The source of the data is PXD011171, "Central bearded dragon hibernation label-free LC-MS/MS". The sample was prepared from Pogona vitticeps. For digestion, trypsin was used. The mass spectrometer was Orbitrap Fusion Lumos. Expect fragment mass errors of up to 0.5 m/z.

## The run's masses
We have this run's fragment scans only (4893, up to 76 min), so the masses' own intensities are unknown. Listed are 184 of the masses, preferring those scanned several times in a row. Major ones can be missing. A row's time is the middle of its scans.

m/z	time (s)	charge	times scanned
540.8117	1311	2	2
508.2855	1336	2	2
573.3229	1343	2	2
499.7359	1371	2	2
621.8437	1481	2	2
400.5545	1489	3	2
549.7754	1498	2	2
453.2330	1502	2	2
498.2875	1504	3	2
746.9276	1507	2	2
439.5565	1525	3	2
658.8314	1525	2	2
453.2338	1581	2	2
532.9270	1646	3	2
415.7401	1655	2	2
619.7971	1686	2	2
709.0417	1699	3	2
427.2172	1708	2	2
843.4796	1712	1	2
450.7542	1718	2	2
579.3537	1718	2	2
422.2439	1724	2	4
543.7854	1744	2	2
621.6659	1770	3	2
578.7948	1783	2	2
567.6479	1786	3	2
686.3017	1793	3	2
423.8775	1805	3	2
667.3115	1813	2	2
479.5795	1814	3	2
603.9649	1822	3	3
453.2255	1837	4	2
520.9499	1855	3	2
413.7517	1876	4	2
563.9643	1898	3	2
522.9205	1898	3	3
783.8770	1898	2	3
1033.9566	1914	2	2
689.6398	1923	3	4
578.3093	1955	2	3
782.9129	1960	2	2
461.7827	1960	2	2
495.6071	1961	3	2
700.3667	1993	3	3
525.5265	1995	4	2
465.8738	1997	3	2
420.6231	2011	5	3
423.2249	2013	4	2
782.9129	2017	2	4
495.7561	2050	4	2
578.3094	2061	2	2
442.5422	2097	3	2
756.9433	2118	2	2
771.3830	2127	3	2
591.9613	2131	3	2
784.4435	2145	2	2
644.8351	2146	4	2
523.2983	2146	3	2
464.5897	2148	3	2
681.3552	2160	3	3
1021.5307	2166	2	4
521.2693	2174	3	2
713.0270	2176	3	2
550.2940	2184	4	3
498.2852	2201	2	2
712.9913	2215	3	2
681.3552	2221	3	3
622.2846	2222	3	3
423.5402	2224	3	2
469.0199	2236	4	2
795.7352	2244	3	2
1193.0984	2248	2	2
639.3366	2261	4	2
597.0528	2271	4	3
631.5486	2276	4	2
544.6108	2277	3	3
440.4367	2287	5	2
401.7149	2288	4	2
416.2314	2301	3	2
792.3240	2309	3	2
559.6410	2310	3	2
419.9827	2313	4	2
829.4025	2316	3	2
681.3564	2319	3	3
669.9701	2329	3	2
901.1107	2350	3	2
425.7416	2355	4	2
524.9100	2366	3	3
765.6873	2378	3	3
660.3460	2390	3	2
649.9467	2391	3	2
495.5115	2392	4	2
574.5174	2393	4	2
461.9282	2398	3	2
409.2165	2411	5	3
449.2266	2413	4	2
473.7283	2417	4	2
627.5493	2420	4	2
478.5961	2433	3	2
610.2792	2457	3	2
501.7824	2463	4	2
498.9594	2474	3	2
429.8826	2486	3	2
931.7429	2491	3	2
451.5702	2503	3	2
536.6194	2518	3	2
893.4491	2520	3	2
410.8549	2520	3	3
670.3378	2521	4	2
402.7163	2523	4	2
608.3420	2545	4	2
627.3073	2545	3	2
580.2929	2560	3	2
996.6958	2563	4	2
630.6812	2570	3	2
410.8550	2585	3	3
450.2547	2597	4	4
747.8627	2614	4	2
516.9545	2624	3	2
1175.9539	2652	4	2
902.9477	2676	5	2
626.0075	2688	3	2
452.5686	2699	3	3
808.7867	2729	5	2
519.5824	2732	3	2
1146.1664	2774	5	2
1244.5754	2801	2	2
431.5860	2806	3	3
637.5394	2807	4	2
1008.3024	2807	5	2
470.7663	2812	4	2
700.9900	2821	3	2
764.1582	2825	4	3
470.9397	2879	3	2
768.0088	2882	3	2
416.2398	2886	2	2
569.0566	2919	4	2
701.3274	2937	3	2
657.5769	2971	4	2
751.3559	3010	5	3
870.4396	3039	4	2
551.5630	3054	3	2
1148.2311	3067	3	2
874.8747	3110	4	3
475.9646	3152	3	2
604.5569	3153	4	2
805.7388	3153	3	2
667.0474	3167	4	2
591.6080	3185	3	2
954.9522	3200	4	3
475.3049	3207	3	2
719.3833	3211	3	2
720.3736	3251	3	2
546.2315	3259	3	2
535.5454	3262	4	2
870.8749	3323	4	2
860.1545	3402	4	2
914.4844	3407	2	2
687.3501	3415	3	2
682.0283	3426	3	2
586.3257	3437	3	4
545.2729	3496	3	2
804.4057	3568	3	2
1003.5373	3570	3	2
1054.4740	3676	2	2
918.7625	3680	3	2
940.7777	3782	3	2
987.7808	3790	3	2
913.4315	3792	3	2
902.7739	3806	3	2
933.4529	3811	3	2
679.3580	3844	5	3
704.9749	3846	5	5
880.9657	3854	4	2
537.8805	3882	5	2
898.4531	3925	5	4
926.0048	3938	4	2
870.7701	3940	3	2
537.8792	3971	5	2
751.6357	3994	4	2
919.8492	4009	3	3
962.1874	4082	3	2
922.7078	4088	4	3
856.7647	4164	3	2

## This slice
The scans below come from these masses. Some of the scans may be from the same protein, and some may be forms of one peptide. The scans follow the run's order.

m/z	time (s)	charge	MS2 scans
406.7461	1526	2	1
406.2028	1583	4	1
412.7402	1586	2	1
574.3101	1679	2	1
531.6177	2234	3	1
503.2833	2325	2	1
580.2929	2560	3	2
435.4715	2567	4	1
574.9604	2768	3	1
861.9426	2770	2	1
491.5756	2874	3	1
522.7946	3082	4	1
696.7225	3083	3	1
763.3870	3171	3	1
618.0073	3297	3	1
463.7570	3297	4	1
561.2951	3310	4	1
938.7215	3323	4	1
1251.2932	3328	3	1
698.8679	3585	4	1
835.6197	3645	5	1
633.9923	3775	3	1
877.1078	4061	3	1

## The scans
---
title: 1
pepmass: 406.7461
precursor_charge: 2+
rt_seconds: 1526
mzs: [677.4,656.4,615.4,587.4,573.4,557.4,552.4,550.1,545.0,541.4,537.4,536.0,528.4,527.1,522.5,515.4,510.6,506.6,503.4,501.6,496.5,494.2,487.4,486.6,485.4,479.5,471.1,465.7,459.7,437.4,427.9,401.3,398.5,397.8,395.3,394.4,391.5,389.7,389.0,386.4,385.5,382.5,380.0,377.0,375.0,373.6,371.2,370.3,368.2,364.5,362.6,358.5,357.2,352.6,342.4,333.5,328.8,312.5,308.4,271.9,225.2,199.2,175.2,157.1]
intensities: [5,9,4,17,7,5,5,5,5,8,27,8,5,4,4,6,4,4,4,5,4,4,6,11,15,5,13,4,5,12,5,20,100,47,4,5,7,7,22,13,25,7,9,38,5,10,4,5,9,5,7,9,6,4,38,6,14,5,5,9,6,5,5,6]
Best hit: KAQRGPR [50%]; else KRAANPR [5%]
The fragments do not clearly separate these candidates.
Protein: Synaptotagmin-like protein 2 isoform X1 (LOC110074318, A0ABM5EW71), if the peptide is right
Ions assigned, taking the likeliest candidate: 398.5 (p-NH3++), 397.8 (p-H2O++), 342.4 (y6++), 485.4 (y4+), 271.9 (y2+), 541.4 (b5+), 175.2 (y1+)

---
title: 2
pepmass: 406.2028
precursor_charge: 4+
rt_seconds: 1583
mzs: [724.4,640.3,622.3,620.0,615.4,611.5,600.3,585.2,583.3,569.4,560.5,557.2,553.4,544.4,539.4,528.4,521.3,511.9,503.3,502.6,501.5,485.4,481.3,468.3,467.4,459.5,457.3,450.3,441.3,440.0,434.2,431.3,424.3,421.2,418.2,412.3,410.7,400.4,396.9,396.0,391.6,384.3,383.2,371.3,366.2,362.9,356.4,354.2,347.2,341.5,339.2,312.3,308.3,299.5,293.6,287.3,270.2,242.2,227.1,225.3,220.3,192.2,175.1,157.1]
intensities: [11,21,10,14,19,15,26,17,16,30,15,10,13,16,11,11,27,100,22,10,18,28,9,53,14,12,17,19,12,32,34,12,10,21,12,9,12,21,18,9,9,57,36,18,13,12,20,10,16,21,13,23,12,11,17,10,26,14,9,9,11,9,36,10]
Best hit: RLNTDSGHRSDAHR [99%]
Protein: Voltage-dependent R-type calcium channel subunit alpha (CACNA1E, A0ABM5G9B9)
Ions assigned: 511.9 (y9++), 384.3 (b3+), 468.3 (y8++), 383.2 (y3+), 175.1 (y1+), 440.0 (y7++), 569.4 (y10++), 485.4 (b4+), 270.2 (b2+), 600.3 (b5+), 585.2 (y5+), 583.3 (b5-NH3+), 620.0 (y11++), 242.2 (a2+), 366.2 (y3-NH3+ or b3-H2O+), 441.3 (b8++)

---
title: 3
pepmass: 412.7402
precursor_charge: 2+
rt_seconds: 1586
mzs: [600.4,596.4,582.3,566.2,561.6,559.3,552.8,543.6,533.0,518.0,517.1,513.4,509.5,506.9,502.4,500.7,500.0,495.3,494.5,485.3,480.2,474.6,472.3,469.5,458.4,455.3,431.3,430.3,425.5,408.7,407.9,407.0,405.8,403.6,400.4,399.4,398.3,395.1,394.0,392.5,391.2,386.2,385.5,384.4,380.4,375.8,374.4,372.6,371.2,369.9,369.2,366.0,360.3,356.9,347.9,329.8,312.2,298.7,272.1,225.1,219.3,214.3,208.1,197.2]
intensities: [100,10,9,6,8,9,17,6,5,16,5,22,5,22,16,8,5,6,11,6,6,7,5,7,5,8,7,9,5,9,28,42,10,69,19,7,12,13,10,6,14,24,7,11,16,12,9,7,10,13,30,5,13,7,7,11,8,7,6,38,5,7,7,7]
Best hit: SHSLKPR [98%]
Protein: Putative monooxygenase p33MONOX (KIAA1191, A0A6J0TEH3)
Ions assigned: 600.4 (y5+), 403.6 (p-H2O++), 225.1 (b2+), 369.2 (y6++), 513.4 (y4+), 400.4 (y3+), 312.2 (b3+), 197.2 (a2+)

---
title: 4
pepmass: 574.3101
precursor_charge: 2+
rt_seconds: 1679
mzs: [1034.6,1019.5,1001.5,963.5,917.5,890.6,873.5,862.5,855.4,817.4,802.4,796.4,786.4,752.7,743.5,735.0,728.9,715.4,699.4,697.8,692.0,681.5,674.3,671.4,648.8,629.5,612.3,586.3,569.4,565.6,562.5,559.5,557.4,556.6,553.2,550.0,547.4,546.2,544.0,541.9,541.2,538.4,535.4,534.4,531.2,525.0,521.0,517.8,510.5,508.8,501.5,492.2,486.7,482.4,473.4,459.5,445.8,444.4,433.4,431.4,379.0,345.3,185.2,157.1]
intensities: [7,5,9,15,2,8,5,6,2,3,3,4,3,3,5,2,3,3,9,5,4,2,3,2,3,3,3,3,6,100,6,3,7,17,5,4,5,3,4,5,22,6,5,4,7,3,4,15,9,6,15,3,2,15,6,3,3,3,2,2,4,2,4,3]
Best hit: IATYHESAKK [98%]
Protein: APC membrane recruitment protein 2 (AMER2, A0ABM5FWN8)
Ions assigned: 565.6 (p-H2O++), 482.4 (y8++), 501.5 (b9++), 963.5 (y8+), 517.8 (y9++), 1001.5 (b9+), 699.4 (y6+), 1034.6 (y9+), 862.5 (y7+), 873.5 (b8+), 185.2 (b2+), 715.4 (b6+), 802.4 (b7+), 586.3 (b5+), 157.1 (a2+), 433.4 (y4+), 855.4 (b8-H2O+), 681.5 (y6-H2O+)

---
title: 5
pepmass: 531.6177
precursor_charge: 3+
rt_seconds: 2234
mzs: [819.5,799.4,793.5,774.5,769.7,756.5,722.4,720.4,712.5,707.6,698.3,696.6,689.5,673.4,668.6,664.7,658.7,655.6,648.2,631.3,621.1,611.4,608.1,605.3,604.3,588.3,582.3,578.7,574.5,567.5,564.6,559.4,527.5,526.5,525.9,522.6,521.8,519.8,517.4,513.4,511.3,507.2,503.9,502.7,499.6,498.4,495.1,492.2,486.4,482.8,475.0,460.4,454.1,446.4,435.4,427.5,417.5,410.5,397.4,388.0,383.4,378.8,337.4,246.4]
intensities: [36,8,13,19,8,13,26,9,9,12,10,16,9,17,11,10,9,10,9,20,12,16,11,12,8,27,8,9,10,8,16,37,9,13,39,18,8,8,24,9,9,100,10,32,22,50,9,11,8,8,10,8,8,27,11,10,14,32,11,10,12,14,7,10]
Best hit: VRSKSDTPYLAEAR [90%]
Protein: Phosphatase and actin regulator (PHACTR1, A0ABM5GAN4)
Ions assigned: 525.9 (p-H2O+++), 559.4 (y5+), 819.5 (y7+), 410.5 (y7++), 722.4 (y6+), 774.5 (b7+), 673.4 (b6+), 756.5 (b7-H2O+), 574.5 (b10++), 388.0 (b7++), 337.4 (b6++)

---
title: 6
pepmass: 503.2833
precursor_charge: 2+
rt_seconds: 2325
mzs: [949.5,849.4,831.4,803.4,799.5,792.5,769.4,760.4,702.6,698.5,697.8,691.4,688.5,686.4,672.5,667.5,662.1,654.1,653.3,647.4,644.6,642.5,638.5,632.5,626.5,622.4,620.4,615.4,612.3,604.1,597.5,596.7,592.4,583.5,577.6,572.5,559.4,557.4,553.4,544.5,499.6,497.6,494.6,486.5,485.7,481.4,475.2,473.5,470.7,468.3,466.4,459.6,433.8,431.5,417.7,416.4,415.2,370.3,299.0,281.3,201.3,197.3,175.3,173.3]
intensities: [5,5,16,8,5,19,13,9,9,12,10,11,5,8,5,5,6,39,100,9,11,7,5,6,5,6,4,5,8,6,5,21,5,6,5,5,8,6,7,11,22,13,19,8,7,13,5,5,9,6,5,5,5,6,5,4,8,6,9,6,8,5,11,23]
Best hit: GRTFGQLAR [99%]
Protein: Cytochrome b-c1 complex subunit 8 (UQCRQ, A0A6J0TXB8)
Ions assigned: 494.6 (p-H2O++), 792.5 (y7+), 831.4 (b8+), 691.4 (y6+), 175.3 (y1+), 760.4 (b7+), 647.4 (b6+), 803.4 (a8+)

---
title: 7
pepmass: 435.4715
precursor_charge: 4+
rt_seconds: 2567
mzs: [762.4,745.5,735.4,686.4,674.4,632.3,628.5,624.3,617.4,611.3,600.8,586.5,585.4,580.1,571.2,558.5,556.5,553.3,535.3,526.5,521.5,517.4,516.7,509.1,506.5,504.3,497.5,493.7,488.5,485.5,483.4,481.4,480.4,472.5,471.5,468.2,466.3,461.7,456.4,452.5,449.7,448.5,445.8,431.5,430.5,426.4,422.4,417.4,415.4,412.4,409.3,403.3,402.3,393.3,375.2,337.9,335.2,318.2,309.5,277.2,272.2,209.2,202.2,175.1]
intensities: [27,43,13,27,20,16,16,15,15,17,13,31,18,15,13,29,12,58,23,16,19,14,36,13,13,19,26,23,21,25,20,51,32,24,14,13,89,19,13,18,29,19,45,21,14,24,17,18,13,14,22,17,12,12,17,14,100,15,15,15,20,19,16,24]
Best hit: KM(ox)VEQLKIEASMC(cam)R [99%]
Protein: Guanine nucleotide-binding protein subunit gamma (GNG3, A0A6J0TZN0)
Ions assigned: 335.2 (y2+), 466.3 (y3+), 553.3 (y4+), 745.5 (b6+), 558.5 (b9++), 175.1 (y1+), 504.3 (b4+), 375.2 (b3+), 632.3 (b5+), 624.3 (y5+), 318.2 (y2-NH3+), 735.4 (y6-H2O+)

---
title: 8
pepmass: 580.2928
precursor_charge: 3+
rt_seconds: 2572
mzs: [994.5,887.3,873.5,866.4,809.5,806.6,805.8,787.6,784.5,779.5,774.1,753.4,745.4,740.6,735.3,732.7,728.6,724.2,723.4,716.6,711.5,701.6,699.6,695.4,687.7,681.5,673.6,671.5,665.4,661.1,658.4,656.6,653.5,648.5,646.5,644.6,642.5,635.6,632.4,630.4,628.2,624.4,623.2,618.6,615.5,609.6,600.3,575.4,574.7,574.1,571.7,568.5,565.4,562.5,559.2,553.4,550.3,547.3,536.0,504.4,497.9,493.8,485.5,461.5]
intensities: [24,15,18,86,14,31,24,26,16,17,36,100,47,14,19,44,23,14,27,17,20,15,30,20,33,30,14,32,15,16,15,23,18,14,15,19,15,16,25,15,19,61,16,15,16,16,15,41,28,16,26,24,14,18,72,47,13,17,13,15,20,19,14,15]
Same neutral mass as scan 7, in a different charge state and at about the same time. The peaks in common include that scan's b4+, b5+, b6+, y4+ and y5+.
Best hit: KM(ox)VEQLKIEASMC(cam)R [99%]
Protein: Guanine nucleotide-binding protein subunit gamma (GNG3, A0A6J0TZN0)
Ions assigned: 753.4 (y6+), 866.4 (y7+), 624.4 (y5+), 553.4 (y4+), 745.4 (b6+), 732.7 (y12++), 774.1 (b13-H2O++), 632.4 (b5+), 994.5 (y8+), 497.9 (y8++), 493.8 (b8++), 873.5 (b7+), 618.6 (y10++), 504.4 (b4+)

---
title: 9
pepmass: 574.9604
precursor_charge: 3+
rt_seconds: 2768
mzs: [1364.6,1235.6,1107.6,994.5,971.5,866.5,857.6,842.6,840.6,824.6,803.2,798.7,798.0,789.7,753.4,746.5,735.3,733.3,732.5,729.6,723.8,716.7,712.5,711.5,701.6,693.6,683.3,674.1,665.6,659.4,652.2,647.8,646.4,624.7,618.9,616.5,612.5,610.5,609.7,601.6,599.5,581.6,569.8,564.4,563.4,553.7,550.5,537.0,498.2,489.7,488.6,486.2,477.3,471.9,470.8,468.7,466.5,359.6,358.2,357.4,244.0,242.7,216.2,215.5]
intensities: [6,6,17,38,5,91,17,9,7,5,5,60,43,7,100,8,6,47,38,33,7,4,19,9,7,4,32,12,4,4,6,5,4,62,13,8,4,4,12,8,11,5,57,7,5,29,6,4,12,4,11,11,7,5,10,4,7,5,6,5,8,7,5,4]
Relative to scan 8, this peptide measures about 16.00 Da lighter. The peaks in common include scan 8's y6+, y7+, y8+, y8++ and y12++. Shifted by that mass, divided by the ion's charge: that scan's b5+ to 616.5, b6+ to 729.6, b7+ to 857.6, b8++ to 486.2.
Best hit: KMVEQLKIEASMC(cam)R [99%]
Protein: Guanine nucleotide-binding protein subunit gamma (GNG3, A0A6J0TZN0)
Ions assigned: 753.4 (y6+), 866.5 (y7+), 798.0 (y13++), 732.5 (y12++), 994.5 (y8+), 729.6 (b6+), 683.3 (y11++), 712.5 (b6-NH3+), 857.6 (b7+), 1107.6 (y9+), 609.7 (y10-H2O++), 498.2 (y8++), 674.1 (y11-H2O++), 486.2 (b8++), 599.5 (b5-NH3+), 711.5 (b6-H2O+), 616.5 (b5+), 840.6 (b7-NH3+), 1235.6 (y10+), 735.3 (y6-H2O+), 1364.6 (y11+), 550.5 (b9++)

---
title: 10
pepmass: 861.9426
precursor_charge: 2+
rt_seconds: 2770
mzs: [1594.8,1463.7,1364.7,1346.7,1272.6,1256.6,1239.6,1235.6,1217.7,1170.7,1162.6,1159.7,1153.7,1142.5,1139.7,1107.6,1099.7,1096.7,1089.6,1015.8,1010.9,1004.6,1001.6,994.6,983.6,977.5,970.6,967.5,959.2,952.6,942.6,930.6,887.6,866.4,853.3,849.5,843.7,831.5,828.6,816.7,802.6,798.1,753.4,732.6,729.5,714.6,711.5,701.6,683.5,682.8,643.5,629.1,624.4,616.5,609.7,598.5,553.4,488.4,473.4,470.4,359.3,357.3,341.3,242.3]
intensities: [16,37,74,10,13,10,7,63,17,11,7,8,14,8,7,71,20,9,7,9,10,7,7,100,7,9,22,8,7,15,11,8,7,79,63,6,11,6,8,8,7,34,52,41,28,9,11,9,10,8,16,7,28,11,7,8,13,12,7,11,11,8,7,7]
Same neutral mass as scan 9, in a different charge state and at about the same time. Recurring here: that scan's y7+, y8+, y9+, y10+, y11+, y11++, y12++ and y13++.
Best hit: KMVEQLKIEASMC(cam)R [99%]
Protein: Guanine nucleotide-binding protein subunit gamma (GNG3, A0A6J0TZN0)
Ions assigned: 994.6 (y8+), 866.4 (y7+), 1364.7 (y11+), 1107.6 (y9+), 853.3 (p-H2O++), 1235.6 (y10+), 753.4 (y6+), 732.6 (y12++), 1463.7 (y12+), 798.1 (y13++), 624.4 (y5+), 729.5 (b6+), 970.6 (b8+), 1099.7 (b9+), 1217.7 (y10-H2O+), 1594.8 (y13+), 952.6 (b8-H2O+), 1153.7 (b10-NH3+), 553.4 (y4+), 488.4 (b4+), 711.5 (b6-H2O+), 616.5 (b5+), 1170.7 (b10+), 359.3 (b3+), 470.4 (b4-H2O+), 942.6 (a8+), 1346.7 (y11-H2O+), 701.6 (a6+), 977.5 (y8-NH3+), 682.8 (y11++), 598.5 (b5-H2O+), 1239.6 (b11-H2O+), 1089.6 (y9-H2O+), 341.3 (b3-H2O+), 242.3 (b2-H2O+), 849.5 (y7-NH3+)

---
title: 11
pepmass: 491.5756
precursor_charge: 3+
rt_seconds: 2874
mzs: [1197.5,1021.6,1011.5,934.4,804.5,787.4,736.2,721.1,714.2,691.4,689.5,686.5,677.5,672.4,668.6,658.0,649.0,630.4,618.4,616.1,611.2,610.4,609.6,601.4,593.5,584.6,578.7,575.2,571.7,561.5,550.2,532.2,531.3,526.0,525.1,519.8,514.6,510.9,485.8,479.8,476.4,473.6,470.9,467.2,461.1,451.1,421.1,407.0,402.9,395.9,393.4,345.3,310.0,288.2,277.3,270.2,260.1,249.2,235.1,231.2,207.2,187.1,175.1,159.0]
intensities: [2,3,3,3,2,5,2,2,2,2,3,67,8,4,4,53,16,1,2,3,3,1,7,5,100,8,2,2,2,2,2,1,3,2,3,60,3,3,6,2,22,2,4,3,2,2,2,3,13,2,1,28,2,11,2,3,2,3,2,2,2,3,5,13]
Best hit: TGEFSFDASTVRR [99%]
Protein: Sterile alpha motif domain-containing protein 14 isoform X1 (SAMD14, A0A6J0TN87)
Ions assigned: 593.5 (y10++), 686.5 (y12++), 519.8 (y9++), 658.0 (y11++), 345.3 (y6++), 476.4 (y8++), 649.0 (y11-H2O++), 159.0 (b2+), 402.9 (y7++), 288.2 (b3+), 677.5 (y12-H2O++), 485.8 (p-H2O+++), 175.1 (y1+), 601.4 (y5-NH3+), 787.4 (y7-NH3+), 672.4 (y6-NH3+), 510.9 (y9-H2O++), 270.2 (b3-H2O+), 689.5 (y6+), 531.3 (y4+), 618.4 (y5+), 804.5 (y7+)

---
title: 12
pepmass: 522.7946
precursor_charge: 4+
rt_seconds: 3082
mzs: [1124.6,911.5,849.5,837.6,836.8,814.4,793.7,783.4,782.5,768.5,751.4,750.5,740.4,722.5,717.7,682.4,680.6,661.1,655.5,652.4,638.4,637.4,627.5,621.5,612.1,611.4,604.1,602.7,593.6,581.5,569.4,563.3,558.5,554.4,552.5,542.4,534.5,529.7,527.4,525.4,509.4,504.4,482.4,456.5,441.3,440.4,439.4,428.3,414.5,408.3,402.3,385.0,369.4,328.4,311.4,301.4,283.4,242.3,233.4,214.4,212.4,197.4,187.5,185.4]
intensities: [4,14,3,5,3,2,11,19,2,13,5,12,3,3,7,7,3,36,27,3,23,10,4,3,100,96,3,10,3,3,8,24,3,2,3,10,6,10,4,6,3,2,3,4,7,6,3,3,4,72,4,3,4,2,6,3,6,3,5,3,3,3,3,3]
Best hit: QIGENLIVPGGVKTIEAHGR [99%]
Protein: Dihydropyrimidinase-related protein 2 (DPYSL2, A0A6J0VE68)
Ions assigned: 611.4 (y12++), 408.3 (y12+++), 661.1 (y13++), 655.5 (b6+), 563.3 (y11++), 638.4 (b6-NH3+), 783.4 (y7+), 911.5 (y8+), 768.5 (b7+), 750.5 (b7-H2O+), 542.4 (b5+), 637.4 (b6-H2O+), 602.7 (y12-H2O++ or y12-NH3++), 569.4 (y5+), 682.4 (y6+), 717.7 (y14++), 440.4 (y4+), 534.5 (y10++), 751.4 (b7-H2O+ isotope), 1124.6 (y11+), 428.3 (b4+), 849.5 (b8-H2O+), 242.3 (b2+)

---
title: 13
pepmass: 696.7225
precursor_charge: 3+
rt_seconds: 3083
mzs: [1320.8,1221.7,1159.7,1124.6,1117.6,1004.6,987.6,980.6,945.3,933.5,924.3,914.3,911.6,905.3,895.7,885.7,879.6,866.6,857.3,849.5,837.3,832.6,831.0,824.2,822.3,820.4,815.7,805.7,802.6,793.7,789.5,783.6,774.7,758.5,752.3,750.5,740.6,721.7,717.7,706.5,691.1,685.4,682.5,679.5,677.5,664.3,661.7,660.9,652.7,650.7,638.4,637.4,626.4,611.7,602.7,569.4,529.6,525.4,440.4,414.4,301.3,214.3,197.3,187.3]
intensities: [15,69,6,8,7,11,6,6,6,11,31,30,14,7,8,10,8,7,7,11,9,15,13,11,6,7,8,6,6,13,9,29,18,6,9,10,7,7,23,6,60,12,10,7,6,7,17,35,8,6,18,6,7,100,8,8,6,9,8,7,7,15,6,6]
The same neutral mass as scan 12, in a different charge state and at about the same time. Recurring here: that scan's y5+, y6+, y7+, y8+, y11+, y12++, y13++ and y14++.
Best hit: QIGENLIVPGGVKTIEAHGR [99%]
Protein: Dihydropyrimidinase-related protein 2 (DPYSL2, A0A6J0VE68)
Ions assigned: 611.7 (y12++), 1221.7 (y12+), 691.1 (p-H2O+++), 660.9 (y13++), 924.3 (y18++), 783.6 (y7+), 717.7 (y14++), 1320.8 (y13+), 911.6 (y8+), 831.0 (y16++), 1004.6 (b10-NH3+), 849.5 (b8-H2O+), 750.5 (b7-H2O+), 682.5 (y6+), 525.4 (y10-H2O++ or b5-NH3+), 1124.6 (y11+), 895.7 (y17++), 440.4 (y4+), 569.4 (y5+), 980.6 (y19++), 637.4 (b6-H2O+), 1159.7 (b12-H2O+)

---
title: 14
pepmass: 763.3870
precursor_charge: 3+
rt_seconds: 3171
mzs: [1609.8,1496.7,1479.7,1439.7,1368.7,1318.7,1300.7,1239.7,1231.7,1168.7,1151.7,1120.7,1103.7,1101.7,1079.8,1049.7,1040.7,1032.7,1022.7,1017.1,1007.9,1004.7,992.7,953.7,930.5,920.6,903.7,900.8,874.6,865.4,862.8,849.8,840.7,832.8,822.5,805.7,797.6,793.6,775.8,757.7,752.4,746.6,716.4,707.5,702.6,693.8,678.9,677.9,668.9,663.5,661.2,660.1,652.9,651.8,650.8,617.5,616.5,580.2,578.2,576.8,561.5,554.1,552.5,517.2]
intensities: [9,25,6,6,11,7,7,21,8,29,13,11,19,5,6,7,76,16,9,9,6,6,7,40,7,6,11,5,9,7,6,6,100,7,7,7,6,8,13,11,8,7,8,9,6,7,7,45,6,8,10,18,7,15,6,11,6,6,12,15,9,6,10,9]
Best hit: QKDVAHLGAEAQSLYTWQSR [99%]
Protein: Dihydropyrimidinase-related protein 2 (DPYSL2, A0A6J0VE68)
Ions assigned: 840.7 (y6+), 1040.7 (y8+), 953.7 (y7+), 1168.7 (y9+), 1496.7 (y13+), 1239.7 (y10+), 1103.7 (b11-NH3+), 1151.7 (y9-NH3+), 903.7 (b9-NH3+), 1368.7 (y11+), 757.7 (p-H2O+++), 1120.7 (b11+), 1022.7 (y8-H2O+), 1609.8 (y14+), 822.5 (y6-H2O+), 1049.7 (b10+), 805.7 (y14++), 1439.7 (y12+), 920.6 (b9+)

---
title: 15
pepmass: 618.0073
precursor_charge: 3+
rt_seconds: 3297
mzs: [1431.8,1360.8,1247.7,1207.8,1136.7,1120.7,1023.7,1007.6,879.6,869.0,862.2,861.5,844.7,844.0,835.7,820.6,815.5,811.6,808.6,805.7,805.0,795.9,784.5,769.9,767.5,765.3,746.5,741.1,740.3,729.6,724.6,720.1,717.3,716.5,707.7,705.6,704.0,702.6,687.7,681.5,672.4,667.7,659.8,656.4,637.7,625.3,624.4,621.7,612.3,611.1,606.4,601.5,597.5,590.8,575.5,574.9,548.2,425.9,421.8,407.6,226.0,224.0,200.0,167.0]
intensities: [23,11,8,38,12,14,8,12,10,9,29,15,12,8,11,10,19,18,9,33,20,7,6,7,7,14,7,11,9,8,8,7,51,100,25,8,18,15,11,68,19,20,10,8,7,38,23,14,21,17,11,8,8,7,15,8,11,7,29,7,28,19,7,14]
Best hit: SHSLKPRDLNVLAPTGF [99%]
Protein: Putative monooxygenase p33MONOX (KIAA1191, A0A6J0TEH3)
Ions assigned: 716.5 (b13++), 805.7 (y15-H2O++), 624.4 (b11++), 1431.8 (b13+), 612.3 (p-H2O+++), 815.5 (b15++), 672.4 (b12-NH3++ or b12-H2O++), 765.3 (b14++), 1360.8 (b12+), 574.9 (b10++), 844.0 (b16++), 705.6 (y13-H2O++), 1247.7 (b11+)

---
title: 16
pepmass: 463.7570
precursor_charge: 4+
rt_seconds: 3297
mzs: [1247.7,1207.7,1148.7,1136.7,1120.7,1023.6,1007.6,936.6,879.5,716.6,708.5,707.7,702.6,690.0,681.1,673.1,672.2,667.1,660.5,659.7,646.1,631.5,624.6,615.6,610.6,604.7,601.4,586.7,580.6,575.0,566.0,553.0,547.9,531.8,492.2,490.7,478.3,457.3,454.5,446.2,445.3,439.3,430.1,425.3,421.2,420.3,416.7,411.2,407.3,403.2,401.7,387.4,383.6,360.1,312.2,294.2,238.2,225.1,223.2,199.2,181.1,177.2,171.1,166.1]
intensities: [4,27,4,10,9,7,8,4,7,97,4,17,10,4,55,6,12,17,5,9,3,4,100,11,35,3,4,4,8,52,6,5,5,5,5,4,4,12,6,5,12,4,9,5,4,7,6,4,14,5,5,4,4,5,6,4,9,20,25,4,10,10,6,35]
The same neutral mass as scan 15, at another charge and at about the same time. Shared peaks include that scan's b10++, b11+, b11++ and b13++.
Best hit: SHSLKPRDLNVLAPTGF [99%]
Protein: Putative monooxygenase p33MONOX (KIAA1191, A0A6J0TEH3)
Ions assigned: 624.6 (b11++), 716.6 (b13++), 681.1 (b12++), 575.0 (b10++), 166.1 (y1+), 223.2 (y2+), 225.1 (b2+), 707.7 (b13-H2O++), 407.3 (b4-H2O+), 672.2 (b12-H2O++), 615.6 (b11-H2O++), 312.2 (b3+), 403.2 (y4-H2O+), 425.3 (b4+), 492.2 (y5+), 1148.7 (b10+), 1247.7 (b11+)

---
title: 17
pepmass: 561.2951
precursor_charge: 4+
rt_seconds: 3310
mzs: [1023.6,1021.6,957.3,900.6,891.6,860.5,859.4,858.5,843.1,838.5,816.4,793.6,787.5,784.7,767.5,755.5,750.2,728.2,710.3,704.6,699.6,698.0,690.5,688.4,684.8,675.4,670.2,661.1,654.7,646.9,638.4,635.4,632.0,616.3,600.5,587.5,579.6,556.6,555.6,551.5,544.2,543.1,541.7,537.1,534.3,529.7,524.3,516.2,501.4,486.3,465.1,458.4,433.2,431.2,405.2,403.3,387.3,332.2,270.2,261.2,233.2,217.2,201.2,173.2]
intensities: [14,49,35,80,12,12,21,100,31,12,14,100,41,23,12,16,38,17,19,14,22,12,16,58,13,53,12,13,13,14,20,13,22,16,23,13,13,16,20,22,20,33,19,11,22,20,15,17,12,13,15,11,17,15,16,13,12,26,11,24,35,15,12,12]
Best hit: LSEIDVSTEGVKGAKSFFEAK [99%]
Protein: EF-hand domain-containing protein D2 isoform X1 (EFHD2, A0A6J0SPJ4)
Ions assigned: 793.6 (y15++), 900.6 (y17++), 1021.6 (y19++), 750.2 (y14++), 957.3 (y18++), 843.1 (y16++), 699.6 (y13++ or b20+++), 710.3 (y6-H2O+ or y20+++), 728.2 (y6+), 516.2 (b10++), 201.2 (b2+), 838.5 (y7-H2O+), 173.2 (a2+)

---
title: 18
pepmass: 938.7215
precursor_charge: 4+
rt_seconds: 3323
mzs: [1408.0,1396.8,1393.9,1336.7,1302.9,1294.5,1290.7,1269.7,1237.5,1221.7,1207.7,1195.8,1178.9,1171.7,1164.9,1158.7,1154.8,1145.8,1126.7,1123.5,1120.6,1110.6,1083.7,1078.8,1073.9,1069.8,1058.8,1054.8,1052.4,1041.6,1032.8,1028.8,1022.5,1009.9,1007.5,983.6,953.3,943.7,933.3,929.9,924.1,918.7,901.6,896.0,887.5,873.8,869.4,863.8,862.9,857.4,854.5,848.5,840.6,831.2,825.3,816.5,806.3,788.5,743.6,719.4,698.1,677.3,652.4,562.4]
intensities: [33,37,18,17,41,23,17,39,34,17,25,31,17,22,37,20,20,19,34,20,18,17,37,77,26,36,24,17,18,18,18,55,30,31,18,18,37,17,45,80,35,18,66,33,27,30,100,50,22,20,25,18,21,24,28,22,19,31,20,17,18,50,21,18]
Best hit: IRTKPFPWKDGNHTLLHNPHTNPLPDGYEDEL [99%]
Protein: Cytochrome c oxidase subunit 6A1, mitochondrial (COX6A1, A0A6J0U242)
Ions assigned: 869.4 (b22+++), 1078.8 (b18++), 901.6 (b23+++), 1269.7 (b10+), 1164.9 (b30+++), 953.3 (b16++), 1195.8 (b20++), 1154.8 (b9+), 743.6 (b6+)

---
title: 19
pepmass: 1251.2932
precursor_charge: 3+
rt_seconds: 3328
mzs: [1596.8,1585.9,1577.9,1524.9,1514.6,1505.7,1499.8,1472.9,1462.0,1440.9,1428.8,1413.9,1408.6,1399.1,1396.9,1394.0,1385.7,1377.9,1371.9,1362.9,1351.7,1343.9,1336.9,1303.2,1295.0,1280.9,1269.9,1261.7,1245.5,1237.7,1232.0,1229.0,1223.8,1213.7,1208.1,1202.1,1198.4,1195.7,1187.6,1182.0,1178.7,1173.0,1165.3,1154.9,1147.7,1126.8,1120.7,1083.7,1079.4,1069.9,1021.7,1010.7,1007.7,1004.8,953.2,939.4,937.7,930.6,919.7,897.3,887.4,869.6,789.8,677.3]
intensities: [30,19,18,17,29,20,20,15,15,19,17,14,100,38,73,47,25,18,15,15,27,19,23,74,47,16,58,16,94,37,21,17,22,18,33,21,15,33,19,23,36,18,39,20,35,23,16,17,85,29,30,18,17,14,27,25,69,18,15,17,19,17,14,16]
The same neutral mass as scan 18, in a different charge state and at about the same time. Recurring here: scan 18's b9+, b10+, b16++, b20++ and b22+++.
Best hit: IRTKPFPWKDGNHTLLHNPHTNPLPDGYEDEL [99%]
Protein: Cytochrome c oxidase subunit 6A1, mitochondrial (COX6A1, A0A6J0U242)
Ions assigned: 1408.6 (b24++), 1245.5 (p-H2O+++), 1303.2 (b22++), 937.7 (y8+), 1269.9 (b10+), 1147.7 (y10+), 1195.7 (b20++), 1021.7 (b17++), 1596.8 (y14+), 1514.6 (b26++), 1069.9 (b18-H2O++), 953.2 (b16++), 1505.7 (y26++ or b26-H2O++), 1154.9 (b9+), 1499.8 (y13+), 1440.9 (b12+), 1213.7 (y21++), 1577.9 (b13+), 869.6 (b22+++), 1083.7 (b28+++), 1261.7 (y11+), 1362.9 (y12+), 789.8 (b13++)

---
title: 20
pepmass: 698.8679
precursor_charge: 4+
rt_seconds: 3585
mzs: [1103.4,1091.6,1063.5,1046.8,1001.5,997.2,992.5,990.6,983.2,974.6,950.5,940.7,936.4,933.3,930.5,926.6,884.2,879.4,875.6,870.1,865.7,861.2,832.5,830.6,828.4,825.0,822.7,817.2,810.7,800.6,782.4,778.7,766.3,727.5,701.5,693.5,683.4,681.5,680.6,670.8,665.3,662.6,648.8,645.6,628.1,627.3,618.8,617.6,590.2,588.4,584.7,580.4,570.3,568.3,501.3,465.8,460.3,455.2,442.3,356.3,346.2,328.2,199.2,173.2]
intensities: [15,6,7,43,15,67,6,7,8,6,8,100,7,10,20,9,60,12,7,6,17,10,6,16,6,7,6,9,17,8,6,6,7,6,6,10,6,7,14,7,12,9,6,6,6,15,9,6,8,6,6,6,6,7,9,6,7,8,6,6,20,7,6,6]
Best hit: not identified

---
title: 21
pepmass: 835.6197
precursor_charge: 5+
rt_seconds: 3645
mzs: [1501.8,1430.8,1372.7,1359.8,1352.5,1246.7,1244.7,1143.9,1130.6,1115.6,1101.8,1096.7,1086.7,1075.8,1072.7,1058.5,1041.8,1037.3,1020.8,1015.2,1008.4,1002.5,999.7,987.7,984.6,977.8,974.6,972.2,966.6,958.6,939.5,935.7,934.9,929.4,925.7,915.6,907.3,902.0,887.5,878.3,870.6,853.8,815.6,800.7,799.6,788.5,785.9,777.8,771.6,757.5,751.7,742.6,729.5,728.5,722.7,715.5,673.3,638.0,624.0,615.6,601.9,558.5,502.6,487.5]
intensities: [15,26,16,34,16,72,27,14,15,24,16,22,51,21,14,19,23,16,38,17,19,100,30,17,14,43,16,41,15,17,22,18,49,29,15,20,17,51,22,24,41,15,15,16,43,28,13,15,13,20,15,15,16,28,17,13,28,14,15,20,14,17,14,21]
Best hit: NMKLADDVDLEQVANETHGHVGADLAALC(cam)SEAALQAIRK [99%]
Protein: Transitional endoplasmic reticulum ATPase (VCP, A0ABM5FUS6)
Ions assigned: 1002.5 (b9+), 1246.7 (y11+), 902.0 (y26+++), 1086.7 (y10+), 934.9 (y27+++), 977.8 (y28+++), 799.6 (y7+), 870.6 (y8+), 1020.8 (y29+++), 1359.8 (y12+), 999.7 (y9+), 728.5 (y6+), 788.5 (b7+), 673.3 (b6+), 1244.7 (b11+), 1430.8 (y13+), 1115.6 (b10+), 939.5 (b27+++), 887.5 (b8+), 615.6 (y5+), 558.5 (b10++ or b5+), 974.6 (a9+), 1352.5 (y26++), 1372.7 (b12+ or b26++), 800.7 (y7+ isotope), 729.5 (y6+ isotope), 751.7 (y14++), 1501.8 (y14+), 624.0 (y11++), 984.6 (b9-H2O+)

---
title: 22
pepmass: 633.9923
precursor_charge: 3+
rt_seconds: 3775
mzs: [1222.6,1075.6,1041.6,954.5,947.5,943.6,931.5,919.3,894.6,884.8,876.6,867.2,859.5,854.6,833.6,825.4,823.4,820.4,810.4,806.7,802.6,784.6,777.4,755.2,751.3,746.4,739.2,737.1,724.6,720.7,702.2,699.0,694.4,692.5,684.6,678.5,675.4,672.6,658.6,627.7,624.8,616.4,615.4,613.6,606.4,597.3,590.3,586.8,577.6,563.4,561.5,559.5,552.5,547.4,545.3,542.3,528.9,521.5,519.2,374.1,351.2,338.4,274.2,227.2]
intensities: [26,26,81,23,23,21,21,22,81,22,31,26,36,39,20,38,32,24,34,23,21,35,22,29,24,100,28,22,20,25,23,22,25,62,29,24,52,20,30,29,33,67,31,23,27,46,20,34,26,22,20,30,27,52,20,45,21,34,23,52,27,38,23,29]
Best hit: HVNPVQALSEFKAMESI [99%]
Protein: Catenin alpha-1 (CTNNA1, A0A6J0T515)
Ions assigned: 746.4 (b7+), 1041.6 (y9+), 547.4 (b5+), 675.4 (b6+), 374.1 (b7++), 338.4 (b6++), 825.4 (y7+), 859.5 (b8+), 521.5 (y9++), 351.2 (b3+), 1075.6 (b10+), 1222.6 (b11+), 678.5 (y6+), 274.2 (b5++), 613.6 (y11++), 954.5 (y8+), 561.5 (b15+++)

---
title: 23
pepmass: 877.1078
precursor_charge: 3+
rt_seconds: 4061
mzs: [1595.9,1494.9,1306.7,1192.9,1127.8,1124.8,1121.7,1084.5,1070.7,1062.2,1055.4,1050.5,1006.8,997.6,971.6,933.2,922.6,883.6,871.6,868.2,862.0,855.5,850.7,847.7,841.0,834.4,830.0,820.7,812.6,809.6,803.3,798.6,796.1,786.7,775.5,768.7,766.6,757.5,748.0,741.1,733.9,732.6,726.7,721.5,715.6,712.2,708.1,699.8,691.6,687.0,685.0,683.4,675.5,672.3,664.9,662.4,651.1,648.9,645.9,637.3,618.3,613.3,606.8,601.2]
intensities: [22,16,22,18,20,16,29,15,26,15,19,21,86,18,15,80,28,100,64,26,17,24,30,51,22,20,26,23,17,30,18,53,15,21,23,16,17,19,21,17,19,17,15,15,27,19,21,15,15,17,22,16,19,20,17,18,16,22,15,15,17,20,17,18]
Best hit: MDENQFVAVTSTNAAKIFNLYPR [99%]
Protein: Dihydropyrimidinase-related protein 2 (DPYSL2, A0A6J0VE68)
Ions assigned: 883.6 (y16++), 1006.8 (y18++), 933.2 (y17++), 798.6 (y14++), 847.7 (y15++), 809.6 (y6+), 1121.7 (y9+), 922.6 (y7+), 1070.7 (y19++), 1306.7 (y11+), 1595.9 (y14+), 1050.5 (y8+), 748.0 (y13++), 1127.8 (y20++), 662.4 (y5+), 618.3 (b5+), 1494.9 (y13+)

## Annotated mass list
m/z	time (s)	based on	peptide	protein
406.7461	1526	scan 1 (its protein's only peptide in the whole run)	KAQRGPR (only a guess)	Synaptotagmin-like protein 2 isoform X1 (A0ABM5EW71), if the peptide is right (rests on one peptide)
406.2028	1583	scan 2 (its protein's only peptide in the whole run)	RLNTDSGHRSDAHR	CACNA1E (rests on one peptide)
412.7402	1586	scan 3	SHSLKPR	Putative monooxygenase p33MONOX (A0A6J0TEH3)
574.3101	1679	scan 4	IATYHESAKK	AMER2
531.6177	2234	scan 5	VRSKSDTPYLAEAR	PHACTR1
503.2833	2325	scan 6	GRTFGQLAR	UQCRQ
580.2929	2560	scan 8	KM(ox)VEQLKIEASMC(cam)R	GNG3
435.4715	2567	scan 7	KM(ox)VEQLKIEASMC(cam)R	GNG3
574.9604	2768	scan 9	KMVEQLKIEASMC(cam)R	GNG3
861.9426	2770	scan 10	KMVEQLKIEASMC(cam)R	GNG3
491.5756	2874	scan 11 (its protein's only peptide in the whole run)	TGEFSFDASTVRR	SAMD14 (rests on one peptide)
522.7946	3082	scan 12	QIGENLIVPGGVKTIEAHGR	DPYSL2
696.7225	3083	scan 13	QIGENLIVPGGVKTIEAHGR	DPYSL2
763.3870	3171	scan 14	QKDVAHLGAEAQSLYTWQSR	DPYSL2
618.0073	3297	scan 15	SHSLKPRDLNVLAPTGF	Putative monooxygenase p33MONOX (A0A6J0TEH3)
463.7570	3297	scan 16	SHSLKPRDLNVLAPTGF	Putative monooxygenase p33MONOX (A0A6J0TEH3)
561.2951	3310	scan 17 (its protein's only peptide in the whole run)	LSEIDVSTEGVKGAKSFFEAK	EFHD2 (rests on one peptide)
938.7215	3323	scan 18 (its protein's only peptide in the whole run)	IRTKPFPWKDGNHTLLHNPHTNPLPDGYEDEL	COX6A1 (rests on one peptide)
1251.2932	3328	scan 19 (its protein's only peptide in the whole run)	IRTKPFPWKDGNHTLLHNPHTNPLPDGYEDEL	COX6A1 (rests on one peptide)
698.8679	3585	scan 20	no label	-
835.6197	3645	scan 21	NMKLADDVDLEQVANETHGHVGADLAALC(cam)SEAALQAIRK	VCP
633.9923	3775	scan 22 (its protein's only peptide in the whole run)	HVNPVQALSEFKAMESI	CTNNA1 (rests on one peptide)
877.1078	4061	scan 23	MDENQFVAVTSTNAAKIFNLYPR	DPYSL2

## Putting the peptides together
- Scans 3, 15 and 16: 2 peptides of Putative monooxygenase p33MONOX (KIAA1191, A0A6J0TEH3). These scans cover residues 294-310 of its 310 residues.
- Scans 12, 13, 14 and 23: 3 peptides of Dihydropyrimidinase-related protein 2 (DPYSL2, A0A6J0VE68). These scans cover residues 75-94, 155-174 and 486-508 of its 683 residues.